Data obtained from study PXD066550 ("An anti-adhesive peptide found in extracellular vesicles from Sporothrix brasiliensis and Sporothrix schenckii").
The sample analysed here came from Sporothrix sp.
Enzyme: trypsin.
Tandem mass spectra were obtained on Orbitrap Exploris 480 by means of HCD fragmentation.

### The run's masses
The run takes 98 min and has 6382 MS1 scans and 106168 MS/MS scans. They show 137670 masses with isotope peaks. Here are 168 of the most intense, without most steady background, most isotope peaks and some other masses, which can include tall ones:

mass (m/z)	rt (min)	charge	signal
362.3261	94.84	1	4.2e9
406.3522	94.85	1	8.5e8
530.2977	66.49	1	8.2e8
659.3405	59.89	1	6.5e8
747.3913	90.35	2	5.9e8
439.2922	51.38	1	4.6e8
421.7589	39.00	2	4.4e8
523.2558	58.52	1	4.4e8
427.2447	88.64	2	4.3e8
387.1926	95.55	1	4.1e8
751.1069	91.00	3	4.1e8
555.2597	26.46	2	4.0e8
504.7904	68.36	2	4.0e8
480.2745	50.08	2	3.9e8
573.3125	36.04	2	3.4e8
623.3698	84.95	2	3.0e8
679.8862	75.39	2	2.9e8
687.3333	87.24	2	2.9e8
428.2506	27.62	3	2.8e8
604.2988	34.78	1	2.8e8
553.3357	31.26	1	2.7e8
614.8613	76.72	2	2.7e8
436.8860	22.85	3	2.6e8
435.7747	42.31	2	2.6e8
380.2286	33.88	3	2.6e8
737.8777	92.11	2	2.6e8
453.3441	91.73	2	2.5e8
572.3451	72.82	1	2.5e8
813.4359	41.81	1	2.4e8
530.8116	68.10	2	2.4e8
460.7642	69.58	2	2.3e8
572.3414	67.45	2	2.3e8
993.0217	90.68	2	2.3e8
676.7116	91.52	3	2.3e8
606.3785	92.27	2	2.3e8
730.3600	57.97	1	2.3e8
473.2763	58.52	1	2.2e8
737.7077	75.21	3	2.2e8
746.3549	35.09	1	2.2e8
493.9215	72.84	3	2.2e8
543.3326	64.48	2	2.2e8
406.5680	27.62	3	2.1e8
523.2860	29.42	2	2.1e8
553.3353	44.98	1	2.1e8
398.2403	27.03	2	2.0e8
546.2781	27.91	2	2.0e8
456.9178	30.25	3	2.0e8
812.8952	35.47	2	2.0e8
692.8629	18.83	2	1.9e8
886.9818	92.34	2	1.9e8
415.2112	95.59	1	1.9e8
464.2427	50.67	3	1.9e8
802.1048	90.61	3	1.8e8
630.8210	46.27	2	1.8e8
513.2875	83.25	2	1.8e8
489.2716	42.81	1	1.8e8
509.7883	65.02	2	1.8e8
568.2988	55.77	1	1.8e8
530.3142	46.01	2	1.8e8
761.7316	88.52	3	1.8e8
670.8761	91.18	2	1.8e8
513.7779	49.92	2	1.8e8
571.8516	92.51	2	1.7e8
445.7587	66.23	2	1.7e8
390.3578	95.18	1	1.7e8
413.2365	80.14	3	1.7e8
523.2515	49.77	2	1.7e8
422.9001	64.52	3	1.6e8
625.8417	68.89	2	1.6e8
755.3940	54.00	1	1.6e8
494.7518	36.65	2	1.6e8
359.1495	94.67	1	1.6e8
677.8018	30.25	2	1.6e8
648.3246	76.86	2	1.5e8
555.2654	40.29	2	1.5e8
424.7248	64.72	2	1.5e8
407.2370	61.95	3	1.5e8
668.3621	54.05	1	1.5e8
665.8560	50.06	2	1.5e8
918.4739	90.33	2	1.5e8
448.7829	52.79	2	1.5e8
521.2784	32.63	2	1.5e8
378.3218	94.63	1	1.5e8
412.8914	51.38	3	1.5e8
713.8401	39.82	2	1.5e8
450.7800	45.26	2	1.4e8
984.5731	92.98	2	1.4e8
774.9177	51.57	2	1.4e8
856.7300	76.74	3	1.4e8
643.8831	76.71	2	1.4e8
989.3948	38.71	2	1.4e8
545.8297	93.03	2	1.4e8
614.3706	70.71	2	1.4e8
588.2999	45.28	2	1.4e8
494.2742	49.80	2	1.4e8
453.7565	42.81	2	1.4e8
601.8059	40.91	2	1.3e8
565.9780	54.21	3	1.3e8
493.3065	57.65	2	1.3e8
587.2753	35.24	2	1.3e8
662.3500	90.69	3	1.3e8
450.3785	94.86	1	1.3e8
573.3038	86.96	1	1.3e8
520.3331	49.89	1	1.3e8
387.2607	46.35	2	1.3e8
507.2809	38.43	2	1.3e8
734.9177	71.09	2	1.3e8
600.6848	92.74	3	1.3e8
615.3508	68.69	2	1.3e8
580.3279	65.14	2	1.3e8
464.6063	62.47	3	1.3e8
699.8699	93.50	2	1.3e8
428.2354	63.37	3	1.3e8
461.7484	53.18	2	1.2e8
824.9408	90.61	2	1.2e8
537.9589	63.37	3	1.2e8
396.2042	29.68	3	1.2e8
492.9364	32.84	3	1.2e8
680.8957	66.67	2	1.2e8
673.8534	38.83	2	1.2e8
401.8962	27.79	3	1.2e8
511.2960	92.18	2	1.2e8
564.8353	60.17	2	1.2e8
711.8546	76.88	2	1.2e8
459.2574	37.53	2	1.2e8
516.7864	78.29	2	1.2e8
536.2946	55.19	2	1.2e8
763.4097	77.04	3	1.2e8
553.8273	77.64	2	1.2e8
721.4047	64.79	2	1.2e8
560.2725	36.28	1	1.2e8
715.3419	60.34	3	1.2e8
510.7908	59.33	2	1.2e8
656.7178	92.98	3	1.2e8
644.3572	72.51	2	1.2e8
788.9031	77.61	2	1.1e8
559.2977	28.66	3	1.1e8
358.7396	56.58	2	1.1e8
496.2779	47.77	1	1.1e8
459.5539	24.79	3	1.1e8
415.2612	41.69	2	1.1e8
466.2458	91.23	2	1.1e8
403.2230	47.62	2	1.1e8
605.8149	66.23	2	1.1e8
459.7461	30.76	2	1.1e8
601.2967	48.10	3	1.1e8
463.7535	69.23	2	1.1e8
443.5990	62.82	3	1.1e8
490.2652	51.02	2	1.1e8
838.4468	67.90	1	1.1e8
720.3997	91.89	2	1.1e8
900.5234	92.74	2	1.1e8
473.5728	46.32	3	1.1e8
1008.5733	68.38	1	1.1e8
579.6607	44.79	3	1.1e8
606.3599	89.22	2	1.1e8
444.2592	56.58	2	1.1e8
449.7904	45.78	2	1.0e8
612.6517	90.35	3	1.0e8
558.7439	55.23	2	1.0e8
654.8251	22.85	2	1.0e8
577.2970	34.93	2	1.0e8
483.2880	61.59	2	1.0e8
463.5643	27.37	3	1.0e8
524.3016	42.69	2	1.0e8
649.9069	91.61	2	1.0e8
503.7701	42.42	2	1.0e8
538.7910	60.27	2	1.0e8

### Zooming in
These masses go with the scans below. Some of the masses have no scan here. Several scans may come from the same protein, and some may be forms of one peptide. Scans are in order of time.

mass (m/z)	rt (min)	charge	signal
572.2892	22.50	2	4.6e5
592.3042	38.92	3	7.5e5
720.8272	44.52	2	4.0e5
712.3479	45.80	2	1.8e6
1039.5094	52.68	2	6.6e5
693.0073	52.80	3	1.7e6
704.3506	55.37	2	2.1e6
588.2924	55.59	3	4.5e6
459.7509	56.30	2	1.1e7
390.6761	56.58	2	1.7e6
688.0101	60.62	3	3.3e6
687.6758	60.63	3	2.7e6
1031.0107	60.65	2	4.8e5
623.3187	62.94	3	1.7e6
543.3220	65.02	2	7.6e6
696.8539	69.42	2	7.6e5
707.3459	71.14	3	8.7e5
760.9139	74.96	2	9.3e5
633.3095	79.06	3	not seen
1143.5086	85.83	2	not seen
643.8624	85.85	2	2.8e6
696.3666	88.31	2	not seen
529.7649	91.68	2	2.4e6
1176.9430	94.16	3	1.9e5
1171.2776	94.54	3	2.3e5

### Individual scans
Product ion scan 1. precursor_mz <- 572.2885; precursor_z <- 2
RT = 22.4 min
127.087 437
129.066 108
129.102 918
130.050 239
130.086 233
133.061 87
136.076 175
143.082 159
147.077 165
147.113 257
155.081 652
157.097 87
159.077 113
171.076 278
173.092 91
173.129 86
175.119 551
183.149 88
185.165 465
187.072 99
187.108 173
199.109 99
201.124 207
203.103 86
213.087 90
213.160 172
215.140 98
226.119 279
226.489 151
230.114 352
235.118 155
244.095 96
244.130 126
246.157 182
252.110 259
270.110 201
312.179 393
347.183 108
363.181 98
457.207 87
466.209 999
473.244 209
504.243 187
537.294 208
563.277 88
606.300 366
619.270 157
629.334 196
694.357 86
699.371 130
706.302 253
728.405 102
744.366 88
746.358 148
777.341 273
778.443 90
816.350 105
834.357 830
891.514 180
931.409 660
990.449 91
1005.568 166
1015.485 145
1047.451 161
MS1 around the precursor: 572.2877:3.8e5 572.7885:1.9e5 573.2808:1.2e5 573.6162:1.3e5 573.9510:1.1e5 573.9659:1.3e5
ID: IVPGASDEEAR
Probability correct: 99%
Source protein: Chitin synthase (CHS2_2, A0ABP0C287, Sporothrix eucalyptigena)
Ion assignments: 175.119 [y(1)], 185.165 [a(2)], 213.160 [b(2)], 226.119 [int PGA], 246.157 [y(2)], 457.207 [y(9)-18^2], 466.209 [y(9)^2], 504.243 [y(4)], 563.277 [p-18^2], 619.270 [y(5)], 706.302 [y(6)], 777.341 [y(7)], 816.350 [y(8)-18], 834.357 [y(8)], 931.409 [y(9)]

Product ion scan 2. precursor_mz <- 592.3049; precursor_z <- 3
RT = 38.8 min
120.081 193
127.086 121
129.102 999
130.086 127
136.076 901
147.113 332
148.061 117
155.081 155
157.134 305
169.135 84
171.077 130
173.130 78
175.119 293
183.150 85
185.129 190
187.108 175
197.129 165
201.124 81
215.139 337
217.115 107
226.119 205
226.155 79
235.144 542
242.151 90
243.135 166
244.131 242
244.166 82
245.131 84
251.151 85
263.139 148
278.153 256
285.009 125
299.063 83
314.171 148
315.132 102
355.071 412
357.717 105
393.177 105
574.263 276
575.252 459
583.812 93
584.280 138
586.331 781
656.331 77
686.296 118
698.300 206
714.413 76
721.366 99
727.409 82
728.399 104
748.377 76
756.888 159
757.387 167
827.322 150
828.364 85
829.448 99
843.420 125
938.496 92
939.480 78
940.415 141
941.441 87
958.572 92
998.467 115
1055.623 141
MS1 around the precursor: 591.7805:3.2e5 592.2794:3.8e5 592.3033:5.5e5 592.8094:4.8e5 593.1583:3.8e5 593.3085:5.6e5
ID: YVALQNDKN[Deamidated]GQGPLEK
Probability correct: 80%
Source protein: Chitin synthase (CHS2_2, A0ABP0C287, Sporothrix eucalyptigena), if the peptide is right
Ion assignments: 129.102 [y(1)-18], 130.086 [y(1)-17], 136.076 [imm(Y)], 147.113 [y(1)], 235.144 [a(2)], 245.131 [b(2)-18], 263.139 [b(2)], 721.366 [y(13)^2], 728.399 [y(7)], 748.377 [y(14)-17^2], 756.888 [y(14)^2], 757.387 [y(14)^2 iso1], 843.420 [y(8)]

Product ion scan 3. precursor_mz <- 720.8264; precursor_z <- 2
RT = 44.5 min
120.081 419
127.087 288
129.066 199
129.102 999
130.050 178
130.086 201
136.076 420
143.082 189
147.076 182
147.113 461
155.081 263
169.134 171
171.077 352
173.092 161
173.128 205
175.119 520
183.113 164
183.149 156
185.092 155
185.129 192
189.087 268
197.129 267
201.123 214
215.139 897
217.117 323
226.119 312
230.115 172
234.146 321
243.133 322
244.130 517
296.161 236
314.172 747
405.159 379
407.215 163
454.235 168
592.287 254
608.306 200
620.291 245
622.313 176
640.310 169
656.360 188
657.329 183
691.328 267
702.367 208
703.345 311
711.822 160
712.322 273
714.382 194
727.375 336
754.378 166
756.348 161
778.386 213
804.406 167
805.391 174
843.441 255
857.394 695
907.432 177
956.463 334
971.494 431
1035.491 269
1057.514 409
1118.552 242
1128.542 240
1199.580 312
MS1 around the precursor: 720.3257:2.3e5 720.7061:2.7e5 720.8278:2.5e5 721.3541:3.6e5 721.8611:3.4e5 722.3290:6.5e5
ID: C[Carbamidomethyl]PFGAESVAQAM[Oxidation]R at M+1
Probability correct: 75%
Source protein: non-specific serine/threonine protein kinase (ENV7, A0ABP0BCT8, Sporothrix eucalyptigena), if the peptide is right
Ion assignments: 120.081 [imm(F)], 175.119 [y(1)], 405.159 [b(3)], 592.287 [y(5)], 608.306 [y(12)-64^2], 640.310 [y(12)^2], 778.386 [y(7)], 907.432 [y(8)], 971.494 [y(10)-64], 1035.491 [y(10)]

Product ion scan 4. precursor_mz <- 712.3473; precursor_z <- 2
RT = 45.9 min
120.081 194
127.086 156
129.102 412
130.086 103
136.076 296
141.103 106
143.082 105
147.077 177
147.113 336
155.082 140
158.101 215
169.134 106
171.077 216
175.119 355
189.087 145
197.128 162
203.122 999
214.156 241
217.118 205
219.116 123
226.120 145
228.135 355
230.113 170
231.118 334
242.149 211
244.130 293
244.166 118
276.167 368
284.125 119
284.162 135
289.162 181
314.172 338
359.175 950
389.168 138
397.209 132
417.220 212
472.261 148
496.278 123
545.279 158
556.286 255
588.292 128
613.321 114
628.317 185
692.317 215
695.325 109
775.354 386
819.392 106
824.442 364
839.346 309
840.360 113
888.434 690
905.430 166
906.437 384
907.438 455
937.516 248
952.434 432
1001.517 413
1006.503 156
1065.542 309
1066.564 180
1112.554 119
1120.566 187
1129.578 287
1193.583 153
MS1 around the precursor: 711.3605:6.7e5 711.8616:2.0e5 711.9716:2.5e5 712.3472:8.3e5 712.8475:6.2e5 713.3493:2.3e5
ID: MVQILM[Oxidation]M[Oxidation]QQNR
Probability correct: 99%
Source protein: Bax inhibitor family protein (SEUCBS140593_002326, A0ABP0B5L2, Sporothrix eucalyptigena)
Ion assignments: 175.119 [y(1)], 203.122 [a(2)], 231.118 [b(2)], 289.162 [y(2)], 359.175 [b(3)], 417.220 [y(3)], 472.261 [b(4)], 545.279 [y(4)], 628.317 [y(5)-64], 692.317 [y(5)], 775.354 [y(6)-64], 839.346 [y(6)], 888.434 [y(7)-64], 952.434 [y(7)], 1001.517 [y(8)-64], 1129.578 [y(9)-64], 1193.583 [y(9)]

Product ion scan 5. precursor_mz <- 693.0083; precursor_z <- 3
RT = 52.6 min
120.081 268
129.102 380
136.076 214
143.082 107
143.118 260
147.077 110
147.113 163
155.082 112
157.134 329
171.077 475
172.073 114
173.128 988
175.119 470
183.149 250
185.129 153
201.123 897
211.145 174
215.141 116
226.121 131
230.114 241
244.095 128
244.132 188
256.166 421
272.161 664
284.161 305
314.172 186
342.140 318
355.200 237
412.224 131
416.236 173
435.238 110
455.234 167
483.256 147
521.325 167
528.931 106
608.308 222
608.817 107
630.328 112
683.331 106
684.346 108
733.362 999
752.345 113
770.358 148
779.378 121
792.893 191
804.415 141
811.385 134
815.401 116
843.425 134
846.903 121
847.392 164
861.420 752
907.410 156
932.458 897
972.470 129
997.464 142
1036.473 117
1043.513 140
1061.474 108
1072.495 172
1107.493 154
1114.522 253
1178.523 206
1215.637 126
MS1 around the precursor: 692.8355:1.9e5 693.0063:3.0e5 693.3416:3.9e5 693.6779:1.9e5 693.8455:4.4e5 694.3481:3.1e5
ID: SLAIATQDVAAEHSTM[Oxidation]PYR
Probability correct: 99%
Source protein: non-specific serine/threonine protein kinase (ENV7, A0ABP0BCT8, Sporothrix eucalyptigena)
Ion assignments: 136.076 [imm(Y)], 173.128 [a(2)], 175.119 [y(1)], 201.123 [b(2)], 256.166 [int AIA], 272.161 [b(3)], 435.238 [y(3)], 752.345 [y(6)-18], 770.358 [y(6)], 861.420 [b(17)-18^2], 907.410 [y(7)], 1107.493 [y(9)], 1114.522 [y(10)-64], 1178.523 [y(10)]

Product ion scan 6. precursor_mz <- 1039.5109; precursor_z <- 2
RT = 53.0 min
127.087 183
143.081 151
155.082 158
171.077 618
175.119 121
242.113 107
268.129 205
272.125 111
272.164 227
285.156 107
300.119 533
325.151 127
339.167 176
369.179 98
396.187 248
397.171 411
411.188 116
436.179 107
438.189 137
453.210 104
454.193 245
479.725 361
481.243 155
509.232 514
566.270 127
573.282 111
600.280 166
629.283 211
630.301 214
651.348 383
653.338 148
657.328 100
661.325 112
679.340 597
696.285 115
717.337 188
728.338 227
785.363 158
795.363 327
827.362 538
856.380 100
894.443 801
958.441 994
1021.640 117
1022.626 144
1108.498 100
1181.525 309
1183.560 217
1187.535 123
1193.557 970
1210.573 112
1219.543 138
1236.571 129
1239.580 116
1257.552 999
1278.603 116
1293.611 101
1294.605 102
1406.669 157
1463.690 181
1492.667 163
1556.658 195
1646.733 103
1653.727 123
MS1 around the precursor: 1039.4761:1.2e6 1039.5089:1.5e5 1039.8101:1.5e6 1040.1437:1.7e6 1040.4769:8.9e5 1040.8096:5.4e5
ID: ASSPTPSRASSVNTSSGGGSKR
Probability correct: 35%
Ion assignments: 175.119 [y(1)], 325.151 [b(4)-18]

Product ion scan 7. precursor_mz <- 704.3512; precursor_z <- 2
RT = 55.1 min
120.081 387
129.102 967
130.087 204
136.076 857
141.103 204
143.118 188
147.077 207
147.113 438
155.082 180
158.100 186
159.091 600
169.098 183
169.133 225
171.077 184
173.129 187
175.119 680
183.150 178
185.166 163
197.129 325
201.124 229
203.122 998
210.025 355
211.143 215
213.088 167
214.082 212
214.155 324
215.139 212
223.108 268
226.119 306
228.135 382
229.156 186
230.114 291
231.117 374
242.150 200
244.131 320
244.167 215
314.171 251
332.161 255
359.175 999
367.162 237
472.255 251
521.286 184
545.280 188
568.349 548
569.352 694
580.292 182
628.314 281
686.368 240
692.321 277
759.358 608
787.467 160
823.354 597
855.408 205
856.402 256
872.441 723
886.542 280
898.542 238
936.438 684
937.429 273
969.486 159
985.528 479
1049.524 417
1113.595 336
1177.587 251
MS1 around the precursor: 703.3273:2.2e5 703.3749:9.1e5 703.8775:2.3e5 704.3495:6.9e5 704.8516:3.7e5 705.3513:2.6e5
Compared with scan 4, this peptide measures about 15.99 Da lighter. The peaks in common include that scan's b(2), b(3), b(4), y(1), y(4) and y(5). Shifted by that mass: that scan's y(6) to 823.354, y(7) to 936.438, y(9) to 1177.587.
ID: MVQILMM[Oxidation]QQNR
Probability correct: 95%
Source protein: Bax inhibitor family protein (SEUCBS140593_002326, A0ABP0B5L2, Sporothrix eucalyptigena)
Ion assignments: 175.119 [y(1)], 203.122 [a(2)], 231.117 [b(2)], 359.175 [b(3)], 472.255 [b(4)], 545.280 [y(4)], 628.314 [y(5)-64], 692.321 [y(5)], 759.358 [y(6)-64], 823.354 [y(6)], 872.441 [y(7)-64], 936.438 [y(7)], 985.528 [y(8)-64], 1049.524 [y(8)], 1177.587 [y(9)]

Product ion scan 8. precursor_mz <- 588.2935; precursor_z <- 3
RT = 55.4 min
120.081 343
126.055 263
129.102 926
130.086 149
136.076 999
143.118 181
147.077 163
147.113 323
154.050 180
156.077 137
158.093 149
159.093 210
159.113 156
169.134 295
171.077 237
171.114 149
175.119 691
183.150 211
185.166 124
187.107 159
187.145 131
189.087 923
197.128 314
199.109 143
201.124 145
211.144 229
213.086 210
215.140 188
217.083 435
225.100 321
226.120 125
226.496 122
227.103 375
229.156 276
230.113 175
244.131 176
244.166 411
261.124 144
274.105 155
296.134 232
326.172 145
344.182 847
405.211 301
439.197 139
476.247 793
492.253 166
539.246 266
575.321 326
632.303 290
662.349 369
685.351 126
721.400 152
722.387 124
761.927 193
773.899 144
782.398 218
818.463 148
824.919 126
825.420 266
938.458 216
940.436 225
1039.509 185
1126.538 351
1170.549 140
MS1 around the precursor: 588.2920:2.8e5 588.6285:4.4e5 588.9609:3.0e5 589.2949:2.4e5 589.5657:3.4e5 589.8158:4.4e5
ID: SEGIIHSVDYSVATER
Probability correct: 99%
Source protein: non-specific serine/threonine protein kinase (ENV7, A0ABP0BCT8, Sporothrix eucalyptigena)
Ion assignments: 136.076 [imm(Y)], 143.118 [int GI-28], 158.093 [y(1)-17], 159.113 [int SV-28], 171.114 [int GI], 175.119 [y(1)], 187.107 [int SV], 189.087 [a(2)], 217.083 [b(2)], 225.100 [int HS], 230.113 [y(4)-17^2], 274.105 [b(3)], 405.211 [y(3)], 439.197 [int HSVD], 476.247 [y(4)], 575.321 [y(5)], 632.303 [y(11)^2], 662.349 [y(6)], 773.899 [y(14)^2], 825.420 [y(7)], 938.458 [b(9)], 940.436 [y(8)], 1039.509 [y(9)], 1126.538 [y(10)], 1170.549 [b(11)-18]

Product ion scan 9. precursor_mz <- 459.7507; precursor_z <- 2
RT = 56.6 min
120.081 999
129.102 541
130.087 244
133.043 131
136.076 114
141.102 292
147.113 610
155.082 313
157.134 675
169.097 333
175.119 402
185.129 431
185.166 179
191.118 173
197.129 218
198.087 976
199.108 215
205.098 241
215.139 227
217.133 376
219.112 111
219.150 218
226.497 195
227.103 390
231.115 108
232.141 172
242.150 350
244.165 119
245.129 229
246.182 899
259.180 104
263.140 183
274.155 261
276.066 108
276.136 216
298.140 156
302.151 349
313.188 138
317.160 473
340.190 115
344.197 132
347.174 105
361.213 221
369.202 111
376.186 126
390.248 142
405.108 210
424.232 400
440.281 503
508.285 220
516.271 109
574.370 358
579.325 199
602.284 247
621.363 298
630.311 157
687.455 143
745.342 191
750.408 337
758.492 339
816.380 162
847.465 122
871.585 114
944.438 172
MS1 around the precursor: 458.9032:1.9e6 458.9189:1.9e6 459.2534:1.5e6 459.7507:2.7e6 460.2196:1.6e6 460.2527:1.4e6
ID: APELFDVK
Probability correct: 99%
Source protein: non-specific serine/threonine protein kinase (ENV7, A0ABP0BCT8, Sporothrix eucalyptigena)
Ion assignments: 120.081 [imm(F)], 129.102 [y(1)-18], 130.087 [y(1)-17], 141.102 [a(2)], 147.113 [y(1)], 169.097 [b(2)], 246.182 [y(2)], 298.140 [b(3)], 340.190 [int PEL], 361.213 [y(3)], 376.186 [int LFD], 424.232 [y(7)^2], 508.285 [y(4)], 602.284 [int PELFD], 621.363 [y(5)], 750.408 [y(6)], 847.465 [y(7)]
Further peaks fit a co-eluting peptide: ALVFGAADNFHGR, 3+, precursor 458.90. Ions: 175.119 [y(1)], 185.129 [b(2)], 232.141 [y(2)], 369.202 [y(3)], 516.271 [y(4)], 630.311 [y(5)], 745.342 [y(6)], 816.380 [y(7)], 944.438 [y(9)]

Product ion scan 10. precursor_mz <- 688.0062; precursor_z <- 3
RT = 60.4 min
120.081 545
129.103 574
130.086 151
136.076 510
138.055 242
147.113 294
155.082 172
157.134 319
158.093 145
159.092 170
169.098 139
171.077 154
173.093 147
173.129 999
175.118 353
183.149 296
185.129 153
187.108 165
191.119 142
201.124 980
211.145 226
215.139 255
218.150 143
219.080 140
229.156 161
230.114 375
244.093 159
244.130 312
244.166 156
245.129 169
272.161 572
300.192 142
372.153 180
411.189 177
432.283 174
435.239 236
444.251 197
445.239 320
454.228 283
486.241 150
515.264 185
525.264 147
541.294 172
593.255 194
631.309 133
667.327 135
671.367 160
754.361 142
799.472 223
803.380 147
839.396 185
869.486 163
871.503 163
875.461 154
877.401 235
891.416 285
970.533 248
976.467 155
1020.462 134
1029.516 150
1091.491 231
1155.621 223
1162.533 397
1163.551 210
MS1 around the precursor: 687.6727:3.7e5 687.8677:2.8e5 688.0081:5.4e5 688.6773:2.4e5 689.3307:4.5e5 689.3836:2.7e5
ID: SLAIATQDVAAEHSTMPYR at M+1
Probability correct: 90%
Also possible: SLAIATQ[Deamidated]DVAAEHSTMPYR (10%)
Source protein: non-specific serine/threonine protein kinase (ENV7, A0ABP0BCT8, Sporothrix eucalyptigena)
Ion assignments (best match): 136.076 [imm(Y)], 158.093 [y(1)-17], 173.129 [a(2)], 175.118 [y(1)], 201.124 [b(2)], 244.166 [a(3)], 272.161 [b(3)], 435.239 [y(3)], 631.309 [y(11)^2], 667.327 [y(5)], 754.361 [y(6)], 803.380 [y(14)^2], 891.416 [y(7)], 970.533 [b(10)], 1020.462 [y(8)], 1091.491 [y(9)], 1162.533 [y(10)]

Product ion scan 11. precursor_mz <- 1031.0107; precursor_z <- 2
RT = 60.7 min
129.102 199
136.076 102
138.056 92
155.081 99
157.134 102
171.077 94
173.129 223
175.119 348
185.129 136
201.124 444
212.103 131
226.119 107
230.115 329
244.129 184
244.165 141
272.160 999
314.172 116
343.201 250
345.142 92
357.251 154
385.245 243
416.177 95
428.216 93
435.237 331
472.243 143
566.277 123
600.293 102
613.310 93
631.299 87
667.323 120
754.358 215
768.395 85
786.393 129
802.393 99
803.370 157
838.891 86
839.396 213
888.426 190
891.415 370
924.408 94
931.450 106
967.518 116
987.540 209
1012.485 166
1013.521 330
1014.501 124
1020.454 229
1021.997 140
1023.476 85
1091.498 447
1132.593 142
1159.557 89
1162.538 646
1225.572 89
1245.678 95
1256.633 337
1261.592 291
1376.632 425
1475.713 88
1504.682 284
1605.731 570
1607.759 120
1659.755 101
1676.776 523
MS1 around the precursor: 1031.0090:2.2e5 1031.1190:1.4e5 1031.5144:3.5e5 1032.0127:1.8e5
Relative to scan 5, this peptide measures about 16.00 Da lighter. The peaks in common include scan 5's b(2), b(3), y(1) and y(3). Shifted by that mass: that scan's y(6) to 754.358, y(7) to 891.415, y(9) to 1091.498, y(10) to 1162.538.
ID: SLAIATQDVAAEHSTMPYR
Probability correct: 99%
Source protein: non-specific serine/threonine protein kinase (ENV7, A0ABP0BCT8, Sporothrix eucalyptigena)
Ion assignments: 136.076 [imm(Y)], 157.134 [int LA-28], 173.129 [a(2)], 175.119 [y(1)], 185.129 [int LA], 201.124 [b(2)], 212.103 [int TQ-18], 230.115 [int TQ], 244.165 [a(3)], 272.160 [b(3)], 345.142 [int TQD], 357.251 [a(4)], 385.245 [b(4)], 416.177 [int ATQD], 435.237 [y(3)], 566.277 [y(4)], 631.299 [y(11)^2], 667.323 [y(5)], 754.358 [y(6)], 803.370 [y(14)^2], 838.891 [y(15)^2], 891.415 [y(7)], 1020.454 [y(8)], 1021.997 [p-18^2], 1091.498 [y(9)], 1162.538 [y(10)], 1261.592 [y(11)], 1376.632 [y(12)], 1504.682 [y(13)], 1605.731 [y(14)], 1659.755 [y(15)-17], 1676.776 [y(15)]

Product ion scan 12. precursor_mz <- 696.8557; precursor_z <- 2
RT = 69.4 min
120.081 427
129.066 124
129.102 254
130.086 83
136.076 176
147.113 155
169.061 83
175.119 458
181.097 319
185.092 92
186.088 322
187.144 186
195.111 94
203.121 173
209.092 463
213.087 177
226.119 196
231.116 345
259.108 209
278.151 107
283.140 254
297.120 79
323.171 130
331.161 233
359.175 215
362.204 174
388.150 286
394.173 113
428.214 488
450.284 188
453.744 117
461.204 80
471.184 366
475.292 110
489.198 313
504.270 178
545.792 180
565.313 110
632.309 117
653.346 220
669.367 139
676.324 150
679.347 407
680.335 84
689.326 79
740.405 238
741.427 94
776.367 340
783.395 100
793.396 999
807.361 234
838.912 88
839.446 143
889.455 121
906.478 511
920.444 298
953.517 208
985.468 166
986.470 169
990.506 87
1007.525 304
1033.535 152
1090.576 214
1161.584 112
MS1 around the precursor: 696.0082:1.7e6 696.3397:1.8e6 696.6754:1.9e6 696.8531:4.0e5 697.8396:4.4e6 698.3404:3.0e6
ID: MVQILMMQQNR at M+1
Probability correct: 99%
Source protein: Bax inhibitor family protein (SEUCBS140593_002326, A0ABP0B5L2, Sporothrix eucalyptigena)
Ion assignments: 175.119 [y(1)], 203.121 [a(2)], 231.116 [b(2)], 359.175 [b(3)], 676.324 [y(5)], 807.361 [y(6)], 920.444 [y(7)], 1033.535 [y(8)], 1161.584 [y(9)]

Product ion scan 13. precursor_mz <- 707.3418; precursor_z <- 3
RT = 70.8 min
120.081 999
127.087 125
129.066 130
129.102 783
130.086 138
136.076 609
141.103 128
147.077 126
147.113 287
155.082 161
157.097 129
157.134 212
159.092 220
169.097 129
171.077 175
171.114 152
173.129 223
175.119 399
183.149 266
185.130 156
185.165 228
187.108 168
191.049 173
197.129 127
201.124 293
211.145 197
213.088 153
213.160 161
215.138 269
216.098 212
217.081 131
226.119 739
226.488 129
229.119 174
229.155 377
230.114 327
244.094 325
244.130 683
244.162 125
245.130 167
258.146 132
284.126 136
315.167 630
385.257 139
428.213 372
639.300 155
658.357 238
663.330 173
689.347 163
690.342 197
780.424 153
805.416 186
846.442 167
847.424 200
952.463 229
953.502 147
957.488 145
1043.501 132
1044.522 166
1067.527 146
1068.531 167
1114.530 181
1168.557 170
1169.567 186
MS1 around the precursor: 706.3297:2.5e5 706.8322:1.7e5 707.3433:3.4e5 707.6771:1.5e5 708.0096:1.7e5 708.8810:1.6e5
ID: none found

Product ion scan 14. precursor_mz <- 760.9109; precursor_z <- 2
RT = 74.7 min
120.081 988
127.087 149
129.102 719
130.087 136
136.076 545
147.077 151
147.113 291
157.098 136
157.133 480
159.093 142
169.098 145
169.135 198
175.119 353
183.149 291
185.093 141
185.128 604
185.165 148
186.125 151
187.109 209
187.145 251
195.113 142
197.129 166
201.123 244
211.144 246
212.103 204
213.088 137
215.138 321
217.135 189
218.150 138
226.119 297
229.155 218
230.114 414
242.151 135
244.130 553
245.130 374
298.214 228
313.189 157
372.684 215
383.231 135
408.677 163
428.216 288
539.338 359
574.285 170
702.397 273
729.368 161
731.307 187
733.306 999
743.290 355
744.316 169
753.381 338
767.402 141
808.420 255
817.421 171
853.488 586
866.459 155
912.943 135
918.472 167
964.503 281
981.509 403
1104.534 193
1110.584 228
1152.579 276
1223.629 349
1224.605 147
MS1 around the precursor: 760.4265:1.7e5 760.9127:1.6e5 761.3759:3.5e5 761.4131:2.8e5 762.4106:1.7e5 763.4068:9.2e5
ID: ALLAGMGVYQEGIAK
Probability correct: 99%
Source protein: Chitin synthase (CHS2_2, A0ABP0C287, Sporothrix eucalyptigena)
Ion assignments: 129.102 [y(1)-18], 130.087 [y(1)-17], 136.076 [imm(Y)], 147.113 [y(1)], 157.133 [a(2)], 185.128 [b(2)], 201.123 [y(2)-17], 218.150 [y(2)], 242.151 [int LAG], 298.214 [b(3)], 428.216 [int QEGI], 808.420 [y(7)], 964.503 [y(9)], 1152.579 [y(11)], 1223.629 [y(12)]

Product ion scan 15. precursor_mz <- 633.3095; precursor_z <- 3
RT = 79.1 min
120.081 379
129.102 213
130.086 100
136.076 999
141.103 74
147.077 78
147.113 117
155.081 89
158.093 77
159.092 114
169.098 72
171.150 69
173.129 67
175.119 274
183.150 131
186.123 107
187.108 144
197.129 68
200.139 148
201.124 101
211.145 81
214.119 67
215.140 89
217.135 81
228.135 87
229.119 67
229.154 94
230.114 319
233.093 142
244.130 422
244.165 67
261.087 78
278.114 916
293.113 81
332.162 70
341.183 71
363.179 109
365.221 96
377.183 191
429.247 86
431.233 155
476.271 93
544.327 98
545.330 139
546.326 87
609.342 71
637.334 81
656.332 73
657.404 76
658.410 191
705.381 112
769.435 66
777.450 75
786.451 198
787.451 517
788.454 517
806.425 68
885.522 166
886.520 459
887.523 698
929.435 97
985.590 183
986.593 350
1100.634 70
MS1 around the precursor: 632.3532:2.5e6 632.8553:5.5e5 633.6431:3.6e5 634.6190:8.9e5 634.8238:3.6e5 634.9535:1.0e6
ID: DVTAHIYEYTTQIGMR
Probability correct: 75%
Source protein: Chitin synthase (CHS2_2, A0ABP0C287, Sporothrix eucalyptigena), if the peptide is right
Ion assignments: 136.076 [imm(Y)], 158.093 [y(1)-17], 175.119 [y(1)], 187.108 [a(2)], 363.179 [y(3)], 476.271 [y(4)], 609.342 [a(6)], 637.334 [b(6)], 705.381 [y(6)], 806.425 [y(7)], 929.435 [b(8)]

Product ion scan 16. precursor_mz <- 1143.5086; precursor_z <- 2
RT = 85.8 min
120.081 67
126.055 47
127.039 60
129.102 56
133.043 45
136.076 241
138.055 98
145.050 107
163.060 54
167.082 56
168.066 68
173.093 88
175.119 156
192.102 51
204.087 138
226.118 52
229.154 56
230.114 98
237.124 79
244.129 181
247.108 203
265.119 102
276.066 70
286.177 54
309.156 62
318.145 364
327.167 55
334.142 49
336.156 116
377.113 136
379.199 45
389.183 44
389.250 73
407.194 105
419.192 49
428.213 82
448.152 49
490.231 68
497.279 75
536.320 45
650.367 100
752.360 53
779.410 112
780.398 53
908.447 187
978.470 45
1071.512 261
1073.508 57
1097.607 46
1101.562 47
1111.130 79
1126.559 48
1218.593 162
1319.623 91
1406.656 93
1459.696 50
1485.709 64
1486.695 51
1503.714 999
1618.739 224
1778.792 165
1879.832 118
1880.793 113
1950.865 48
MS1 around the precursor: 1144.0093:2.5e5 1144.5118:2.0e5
ID: YTAATC[Carbamidomethyl]DPSTFYEENFTLR
Probability correct: 99%
Source protein: Chitin synthase (CHS2_2, A0ABP0C287, Sporothrix eucalyptigena)
Ion assignments: 120.081 [imm(F)], 133.043 [imm(C(cam))], 136.076 [imm(Y)], 173.093 [int TA], 175.119 [y(1)], 226.118 [int TAA-18], 237.124 [a(2)], 244.129 [int TAA], 247.108 [b(2)-18], 265.119 [b(2)], 276.066 [int C[Carbamidomethyl]D], 318.145 [b(3)-18], 336.156 [b(3)], 377.113 [int TC[Carbamidomethyl]D], 379.199 [a(4)], 389.183 [b(4)-18], 389.250 [y(3)], 407.194 [b(4)], 448.152 [int ATC[Carbamidomethyl]D], 490.231 [b(5)-18], 536.320 [y(4)], 650.367 [y(5)], 752.360 [y(12)^2], 779.410 [y(6)], 908.447 [y(7)], 1071.512 [y(8)], 1218.593 [y(9)], 1319.623 [y(10)], 1406.656 [y(11)], 1485.709 [y(12)-18], 1486.695 [y(12)-17], 1503.714 [y(12)], 1618.739 [y(13)], 1778.792 [y(14)], 1879.832 [y(15)], 1950.865 [y(16)]

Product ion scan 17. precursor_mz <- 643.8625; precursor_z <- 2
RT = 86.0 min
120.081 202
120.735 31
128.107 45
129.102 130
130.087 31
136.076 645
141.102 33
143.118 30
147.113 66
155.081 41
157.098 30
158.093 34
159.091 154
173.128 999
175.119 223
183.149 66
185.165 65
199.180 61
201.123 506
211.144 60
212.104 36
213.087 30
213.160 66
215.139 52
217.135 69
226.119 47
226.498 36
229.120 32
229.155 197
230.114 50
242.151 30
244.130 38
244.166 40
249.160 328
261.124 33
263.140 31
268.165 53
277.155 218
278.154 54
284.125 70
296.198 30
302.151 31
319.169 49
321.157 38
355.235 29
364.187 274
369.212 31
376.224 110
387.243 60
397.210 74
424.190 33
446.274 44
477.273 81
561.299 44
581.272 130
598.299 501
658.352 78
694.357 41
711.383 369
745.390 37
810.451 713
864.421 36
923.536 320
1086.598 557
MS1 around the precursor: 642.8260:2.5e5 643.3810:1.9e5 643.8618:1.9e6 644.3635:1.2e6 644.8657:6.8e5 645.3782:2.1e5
ID: TVYIVLPYYR
Probability correct: 99%
Source protein: non-specific serine/threonine protein kinase (ENV7, A0ABP0BCT8, Sporothrix eucalyptigena)
Ion assignments: 136.076 [imm(Y)], 158.093 [y(1)-17], 173.128 [a(2)], 175.119 [y(1)], 183.149 [int LP-28], 185.165 [int IV-28], 201.123 [b(2)], 211.144 [int LP], 213.160 [int IV], 249.160 [int YI-28], 261.124 [int PY], 263.140 [int VY], 277.155 [int YI], 321.157 [y(2)-17], 364.187 [b(3)], 376.224 [int VYI], 424.190 [int PYY], 477.273 [b(4)], 581.272 [y(4)-17], 598.299 [y(4)], 694.357 [y(5)-17], 711.383 [y(5)], 810.451 [y(6)], 923.536 [y(7)], 1086.598 [y(8)]

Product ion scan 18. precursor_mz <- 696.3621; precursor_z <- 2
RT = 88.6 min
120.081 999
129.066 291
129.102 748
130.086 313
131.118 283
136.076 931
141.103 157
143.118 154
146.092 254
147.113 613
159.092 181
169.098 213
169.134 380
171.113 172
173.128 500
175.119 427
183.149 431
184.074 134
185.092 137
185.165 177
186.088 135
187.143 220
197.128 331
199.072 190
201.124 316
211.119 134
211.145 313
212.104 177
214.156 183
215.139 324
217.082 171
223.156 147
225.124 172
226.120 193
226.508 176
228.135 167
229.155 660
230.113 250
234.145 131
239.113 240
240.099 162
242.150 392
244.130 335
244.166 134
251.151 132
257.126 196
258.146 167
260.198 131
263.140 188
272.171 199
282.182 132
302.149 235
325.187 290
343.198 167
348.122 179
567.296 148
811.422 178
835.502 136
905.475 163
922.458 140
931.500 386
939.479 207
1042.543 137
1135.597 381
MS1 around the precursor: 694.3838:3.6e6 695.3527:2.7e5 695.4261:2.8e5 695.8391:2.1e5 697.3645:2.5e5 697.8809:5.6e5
ID: QQPVQMLFC[Carbamidomethyl]LK
Probability correct: 99%
Source protein: Chitin synthase (CHS2_2, A0ABP0C287, Sporothrix eucalyptigena)
Ion assignments: 120.081 [imm(F)], 129.102 [y(1)-18], 130.086 [y(1)-17], 147.113 [y(1)], 239.113 [b(2)-18], 240.099 [b(2)-17], 257.126 [b(2)], 260.198 [y(2)], 325.187 [int QPV], 567.296 [y(4)], 811.422 [y(6)], 922.458 [y(7)-17], 939.479 [y(7)], 1135.597 [y(9)]

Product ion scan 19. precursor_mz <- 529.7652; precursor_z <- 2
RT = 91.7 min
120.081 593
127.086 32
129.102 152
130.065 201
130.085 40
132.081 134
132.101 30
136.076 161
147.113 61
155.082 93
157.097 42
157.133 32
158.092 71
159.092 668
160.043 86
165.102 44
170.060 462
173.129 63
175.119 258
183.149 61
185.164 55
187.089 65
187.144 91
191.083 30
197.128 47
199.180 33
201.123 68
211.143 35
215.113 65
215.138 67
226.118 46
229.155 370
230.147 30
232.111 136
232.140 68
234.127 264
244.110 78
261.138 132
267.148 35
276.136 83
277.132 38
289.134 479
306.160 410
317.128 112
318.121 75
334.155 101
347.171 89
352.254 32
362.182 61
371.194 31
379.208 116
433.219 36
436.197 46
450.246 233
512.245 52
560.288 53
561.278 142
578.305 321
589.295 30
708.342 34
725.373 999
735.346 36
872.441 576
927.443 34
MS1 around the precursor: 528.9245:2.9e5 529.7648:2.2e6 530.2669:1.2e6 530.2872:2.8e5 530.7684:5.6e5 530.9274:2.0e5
ID: WFFQAFGR
Probability correct: 99%
Source protein: Chitin synthase (CHS2_2, A0ABP0C287, Sporothrix eucalyptigena)
Ion assignments: 120.081 [imm(F)], 158.092 [y(1)-17], 159.092 [imm(W)], 175.119 [y(1)], 215.113 [y(2)-17], 232.140 [y(2)], 276.136 [int FQ], 306.160 [a(2)], 334.155 [b(2)], 347.171 [int FQA], 362.182 [y(3)-17], 379.208 [y(3)], 433.219 [y(4)-17], 450.246 [y(4)], 561.278 [y(5)-17], 578.305 [y(5)], 708.342 [y(6)-17], 725.373 [y(6)], 872.441 [y(7)]

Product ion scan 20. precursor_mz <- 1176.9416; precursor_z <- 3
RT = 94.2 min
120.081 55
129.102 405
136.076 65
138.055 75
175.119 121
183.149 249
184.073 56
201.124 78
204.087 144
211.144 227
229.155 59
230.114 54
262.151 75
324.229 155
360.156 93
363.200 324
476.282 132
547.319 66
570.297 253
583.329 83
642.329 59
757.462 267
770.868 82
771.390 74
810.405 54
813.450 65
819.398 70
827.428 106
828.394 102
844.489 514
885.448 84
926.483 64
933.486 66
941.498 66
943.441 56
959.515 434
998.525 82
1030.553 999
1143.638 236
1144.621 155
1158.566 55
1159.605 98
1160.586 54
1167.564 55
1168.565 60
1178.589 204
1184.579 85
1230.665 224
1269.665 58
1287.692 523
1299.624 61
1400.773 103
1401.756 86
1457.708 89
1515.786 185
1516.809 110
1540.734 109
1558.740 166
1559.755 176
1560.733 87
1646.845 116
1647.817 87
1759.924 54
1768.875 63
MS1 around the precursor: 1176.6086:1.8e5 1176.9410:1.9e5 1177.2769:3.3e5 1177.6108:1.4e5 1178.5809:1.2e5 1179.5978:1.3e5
ID: DIKPGNIM[Oxidation]IADDGTTPILMDLGSIADSPLAITSR at M+1
Probability correct: 90%
Also possible: DIKP[Oxidation]GNIMIADDGTTPILMDLGSIADSPLAITSR at M+1 (10%)
Source protein: a variant or close relative of non-specific serine/threonine protein kinase (ENV7, A0ABP0BCT8, Sporothrix eucalyptigena)
Ion assignments (best match): 175.119 [y(1)], 183.149 [int PI-28], 201.124 [a(2)], 211.144 [int PI], 262.151 [y(2)], 324.229 [int PIL], 360.156 [int LMD], 363.200 [y(3)], 476.282 [y(4)], 547.319 [y(5)], 570.297 [int PILMD], 642.329 [int PGNIM[Oxidation]I], 757.462 [y(7)], 770.868 [b(15)-18^2], 819.398 [b(16)-18^2], 828.394 [b(16)^2], 844.489 [y(8)], 885.448 [b(8)], 959.515 [y(9)], 998.525 [b(9)], 1030.553 [y(10)], 1143.638 [y(11)], 1167.564 [b(11)-17], 1168.565 [b(11)-17 iso1], 1230.665 [y(12)], 1287.692 [y(13)], 1299.624 [b(12)], 1400.773 [y(14)], 1515.786 [y(15)], 1540.734 [b(15)-18], 1558.740 [b(15)], 1559.755 [b(15) iso1], 1646.845 [y(16)], 1759.924 [y(17)], 1768.875 [b(17)]

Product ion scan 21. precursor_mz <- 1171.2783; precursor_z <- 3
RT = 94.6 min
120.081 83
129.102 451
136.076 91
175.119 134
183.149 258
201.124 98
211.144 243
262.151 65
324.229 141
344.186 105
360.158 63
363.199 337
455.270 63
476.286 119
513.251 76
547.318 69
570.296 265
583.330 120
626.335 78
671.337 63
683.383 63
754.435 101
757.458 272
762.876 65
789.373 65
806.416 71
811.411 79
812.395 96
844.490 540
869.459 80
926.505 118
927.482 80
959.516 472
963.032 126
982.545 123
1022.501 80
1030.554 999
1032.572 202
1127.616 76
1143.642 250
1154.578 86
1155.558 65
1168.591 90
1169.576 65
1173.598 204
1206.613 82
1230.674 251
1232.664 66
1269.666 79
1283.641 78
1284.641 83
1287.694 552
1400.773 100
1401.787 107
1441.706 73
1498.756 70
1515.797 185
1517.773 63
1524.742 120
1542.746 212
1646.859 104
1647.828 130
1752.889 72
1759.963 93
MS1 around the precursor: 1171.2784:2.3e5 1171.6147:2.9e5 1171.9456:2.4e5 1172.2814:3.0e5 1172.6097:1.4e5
ID: DIKPGNIMIADDGTTPILMDLGSIADSPLAITSR
Probability correct: 99%
Source protein: a variant or close relative of non-specific serine/threonine protein kinase (ENV7, A0ABP0BCT8, Sporothrix eucalyptigena)
Ion assignments: 175.119 [y(1)], 183.149 [int PI-28], 201.124 [a(2)], 211.144 [int PI], 262.151 [y(2)], 324.229 [int PIL], 360.158 [int LMD], 363.199 [y(3)], 455.270 [int PILM], 476.286 [y(4)], 513.251 [int PGNIM], 547.318 [y(5)], 570.296 [int PILMD], 626.335 [int PGNIMI], 683.383 [int PILMDL], 757.458 [y(7)], 762.876 [b(15)-18^2], 811.411 [b(16)-18^2], 844.490 [y(8)], 869.459 [b(8)], 959.516 [y(9)], 982.545 [b(9)], 1030.554 [y(10)], 1143.642 [y(11)], 1168.591 [b(11)], 1230.674 [y(12)], 1269.666 [y(13)-18], 1283.641 [b(12)], 1284.641 [b(12) iso1], 1287.694 [y(13)], 1400.773 [y(14)], 1401.787 [y(14) iso1], 1441.706 [b(14)], 1498.756 [y(15)-17], 1515.797 [y(15)], 1524.742 [b(15)-18], 1542.746 [b(15)], 1646.859 [y(16)], 1752.889 [b(17)]

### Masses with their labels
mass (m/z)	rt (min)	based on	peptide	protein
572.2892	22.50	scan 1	IVPGASDEEAR	Chitin synthase (A0ABP0C287)
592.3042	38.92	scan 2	YVALQNDKN[Deamidated]GQGPLEK (uncertain)	Chitin synthase (A0ABP0C287), if the peptide is right
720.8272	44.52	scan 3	C[Carbamidomethyl]PFGAESVAQAM[Oxidation]R at M+1 (uncertain)	ENV7, if the peptide is right
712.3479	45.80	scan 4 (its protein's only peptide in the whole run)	MVQILM[Oxidation]M[Oxidation]QQNR	Bax inhibitor family protein (A0ABP0B5L2) (rests on one peptide)
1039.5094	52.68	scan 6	ASSPTPSRASSVNTSSGGGSKR (only a guess)	-
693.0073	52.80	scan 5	SLAIATQDVAAEHSTM[Oxidation]PYR	ENV7
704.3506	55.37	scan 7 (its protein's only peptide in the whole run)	MVQILMM[Oxidation]QQNR	Bax inhibitor family protein (A0ABP0B5L2) (rests on one peptide)
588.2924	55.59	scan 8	SEGIIHSVDYSVATER	ENV7
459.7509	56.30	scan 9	APELFDVK	ENV7
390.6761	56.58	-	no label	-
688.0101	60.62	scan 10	SLAIATQDVAAEHSTMPYR at M+1	ENV7
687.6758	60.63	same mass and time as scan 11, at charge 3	SLAIATQDVAAEHSTMPYR	ENV7
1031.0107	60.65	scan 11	SLAIATQDVAAEHSTMPYR	ENV7
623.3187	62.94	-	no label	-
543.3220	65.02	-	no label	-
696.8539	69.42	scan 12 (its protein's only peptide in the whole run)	MVQILMMQQNR at M+1	Bax inhibitor family protein (A0ABP0B5L2) (rests on one peptide)
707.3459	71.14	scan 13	no label	-
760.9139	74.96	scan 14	ALLAGMGVYQEGIAK	Chitin synthase (A0ABP0C287)
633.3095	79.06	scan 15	DVTAHIYEYTTQIGMR (uncertain)	Chitin synthase (A0ABP0C287), if the peptide is right
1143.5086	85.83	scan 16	YTAATC[Carbamidomethyl]DPSTFYEENFTLR	Chitin synthase (A0ABP0C287)
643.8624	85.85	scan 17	TVYIVLPYYR	ENV7
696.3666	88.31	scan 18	QQPVQMLFC[Carbamidomethyl]LK	Chitin synthase (A0ABP0C287)
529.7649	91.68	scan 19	WFFQAFGR	Chitin synthase (A0ABP0C287)
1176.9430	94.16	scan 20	DIKPGNIM[Oxidation]IADDGTTPILMDLGSIADSPLAITSR at M+1 (site uncertain)	a variant or close relative of ENV7
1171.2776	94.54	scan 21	DIKPGNIMIADDGTTPILMDLGSIADSPLAITSR	a variant or close relative of ENV7

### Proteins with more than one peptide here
- Scans 1, 14, 16, 18 and 19: 5 peptides of Chitin synthase (CHS2_2, A0ABP0C287, Sporothrix eucalyptigena). These scans cover residues 212-230, 305-319, 353-363, 375-382 and 864-874 of its 909 residues. Scans 2 and 15 may belong here too.
- Scans 5, 8, 9, 10, 11, 17, 20 and 21: 5 peptides of non-specific serine/threonine protein kinase (ENV7, A0ABP0BCT8, Sporothrix eucalyptigena) or of its close relatives. Scan 3 may belong here too.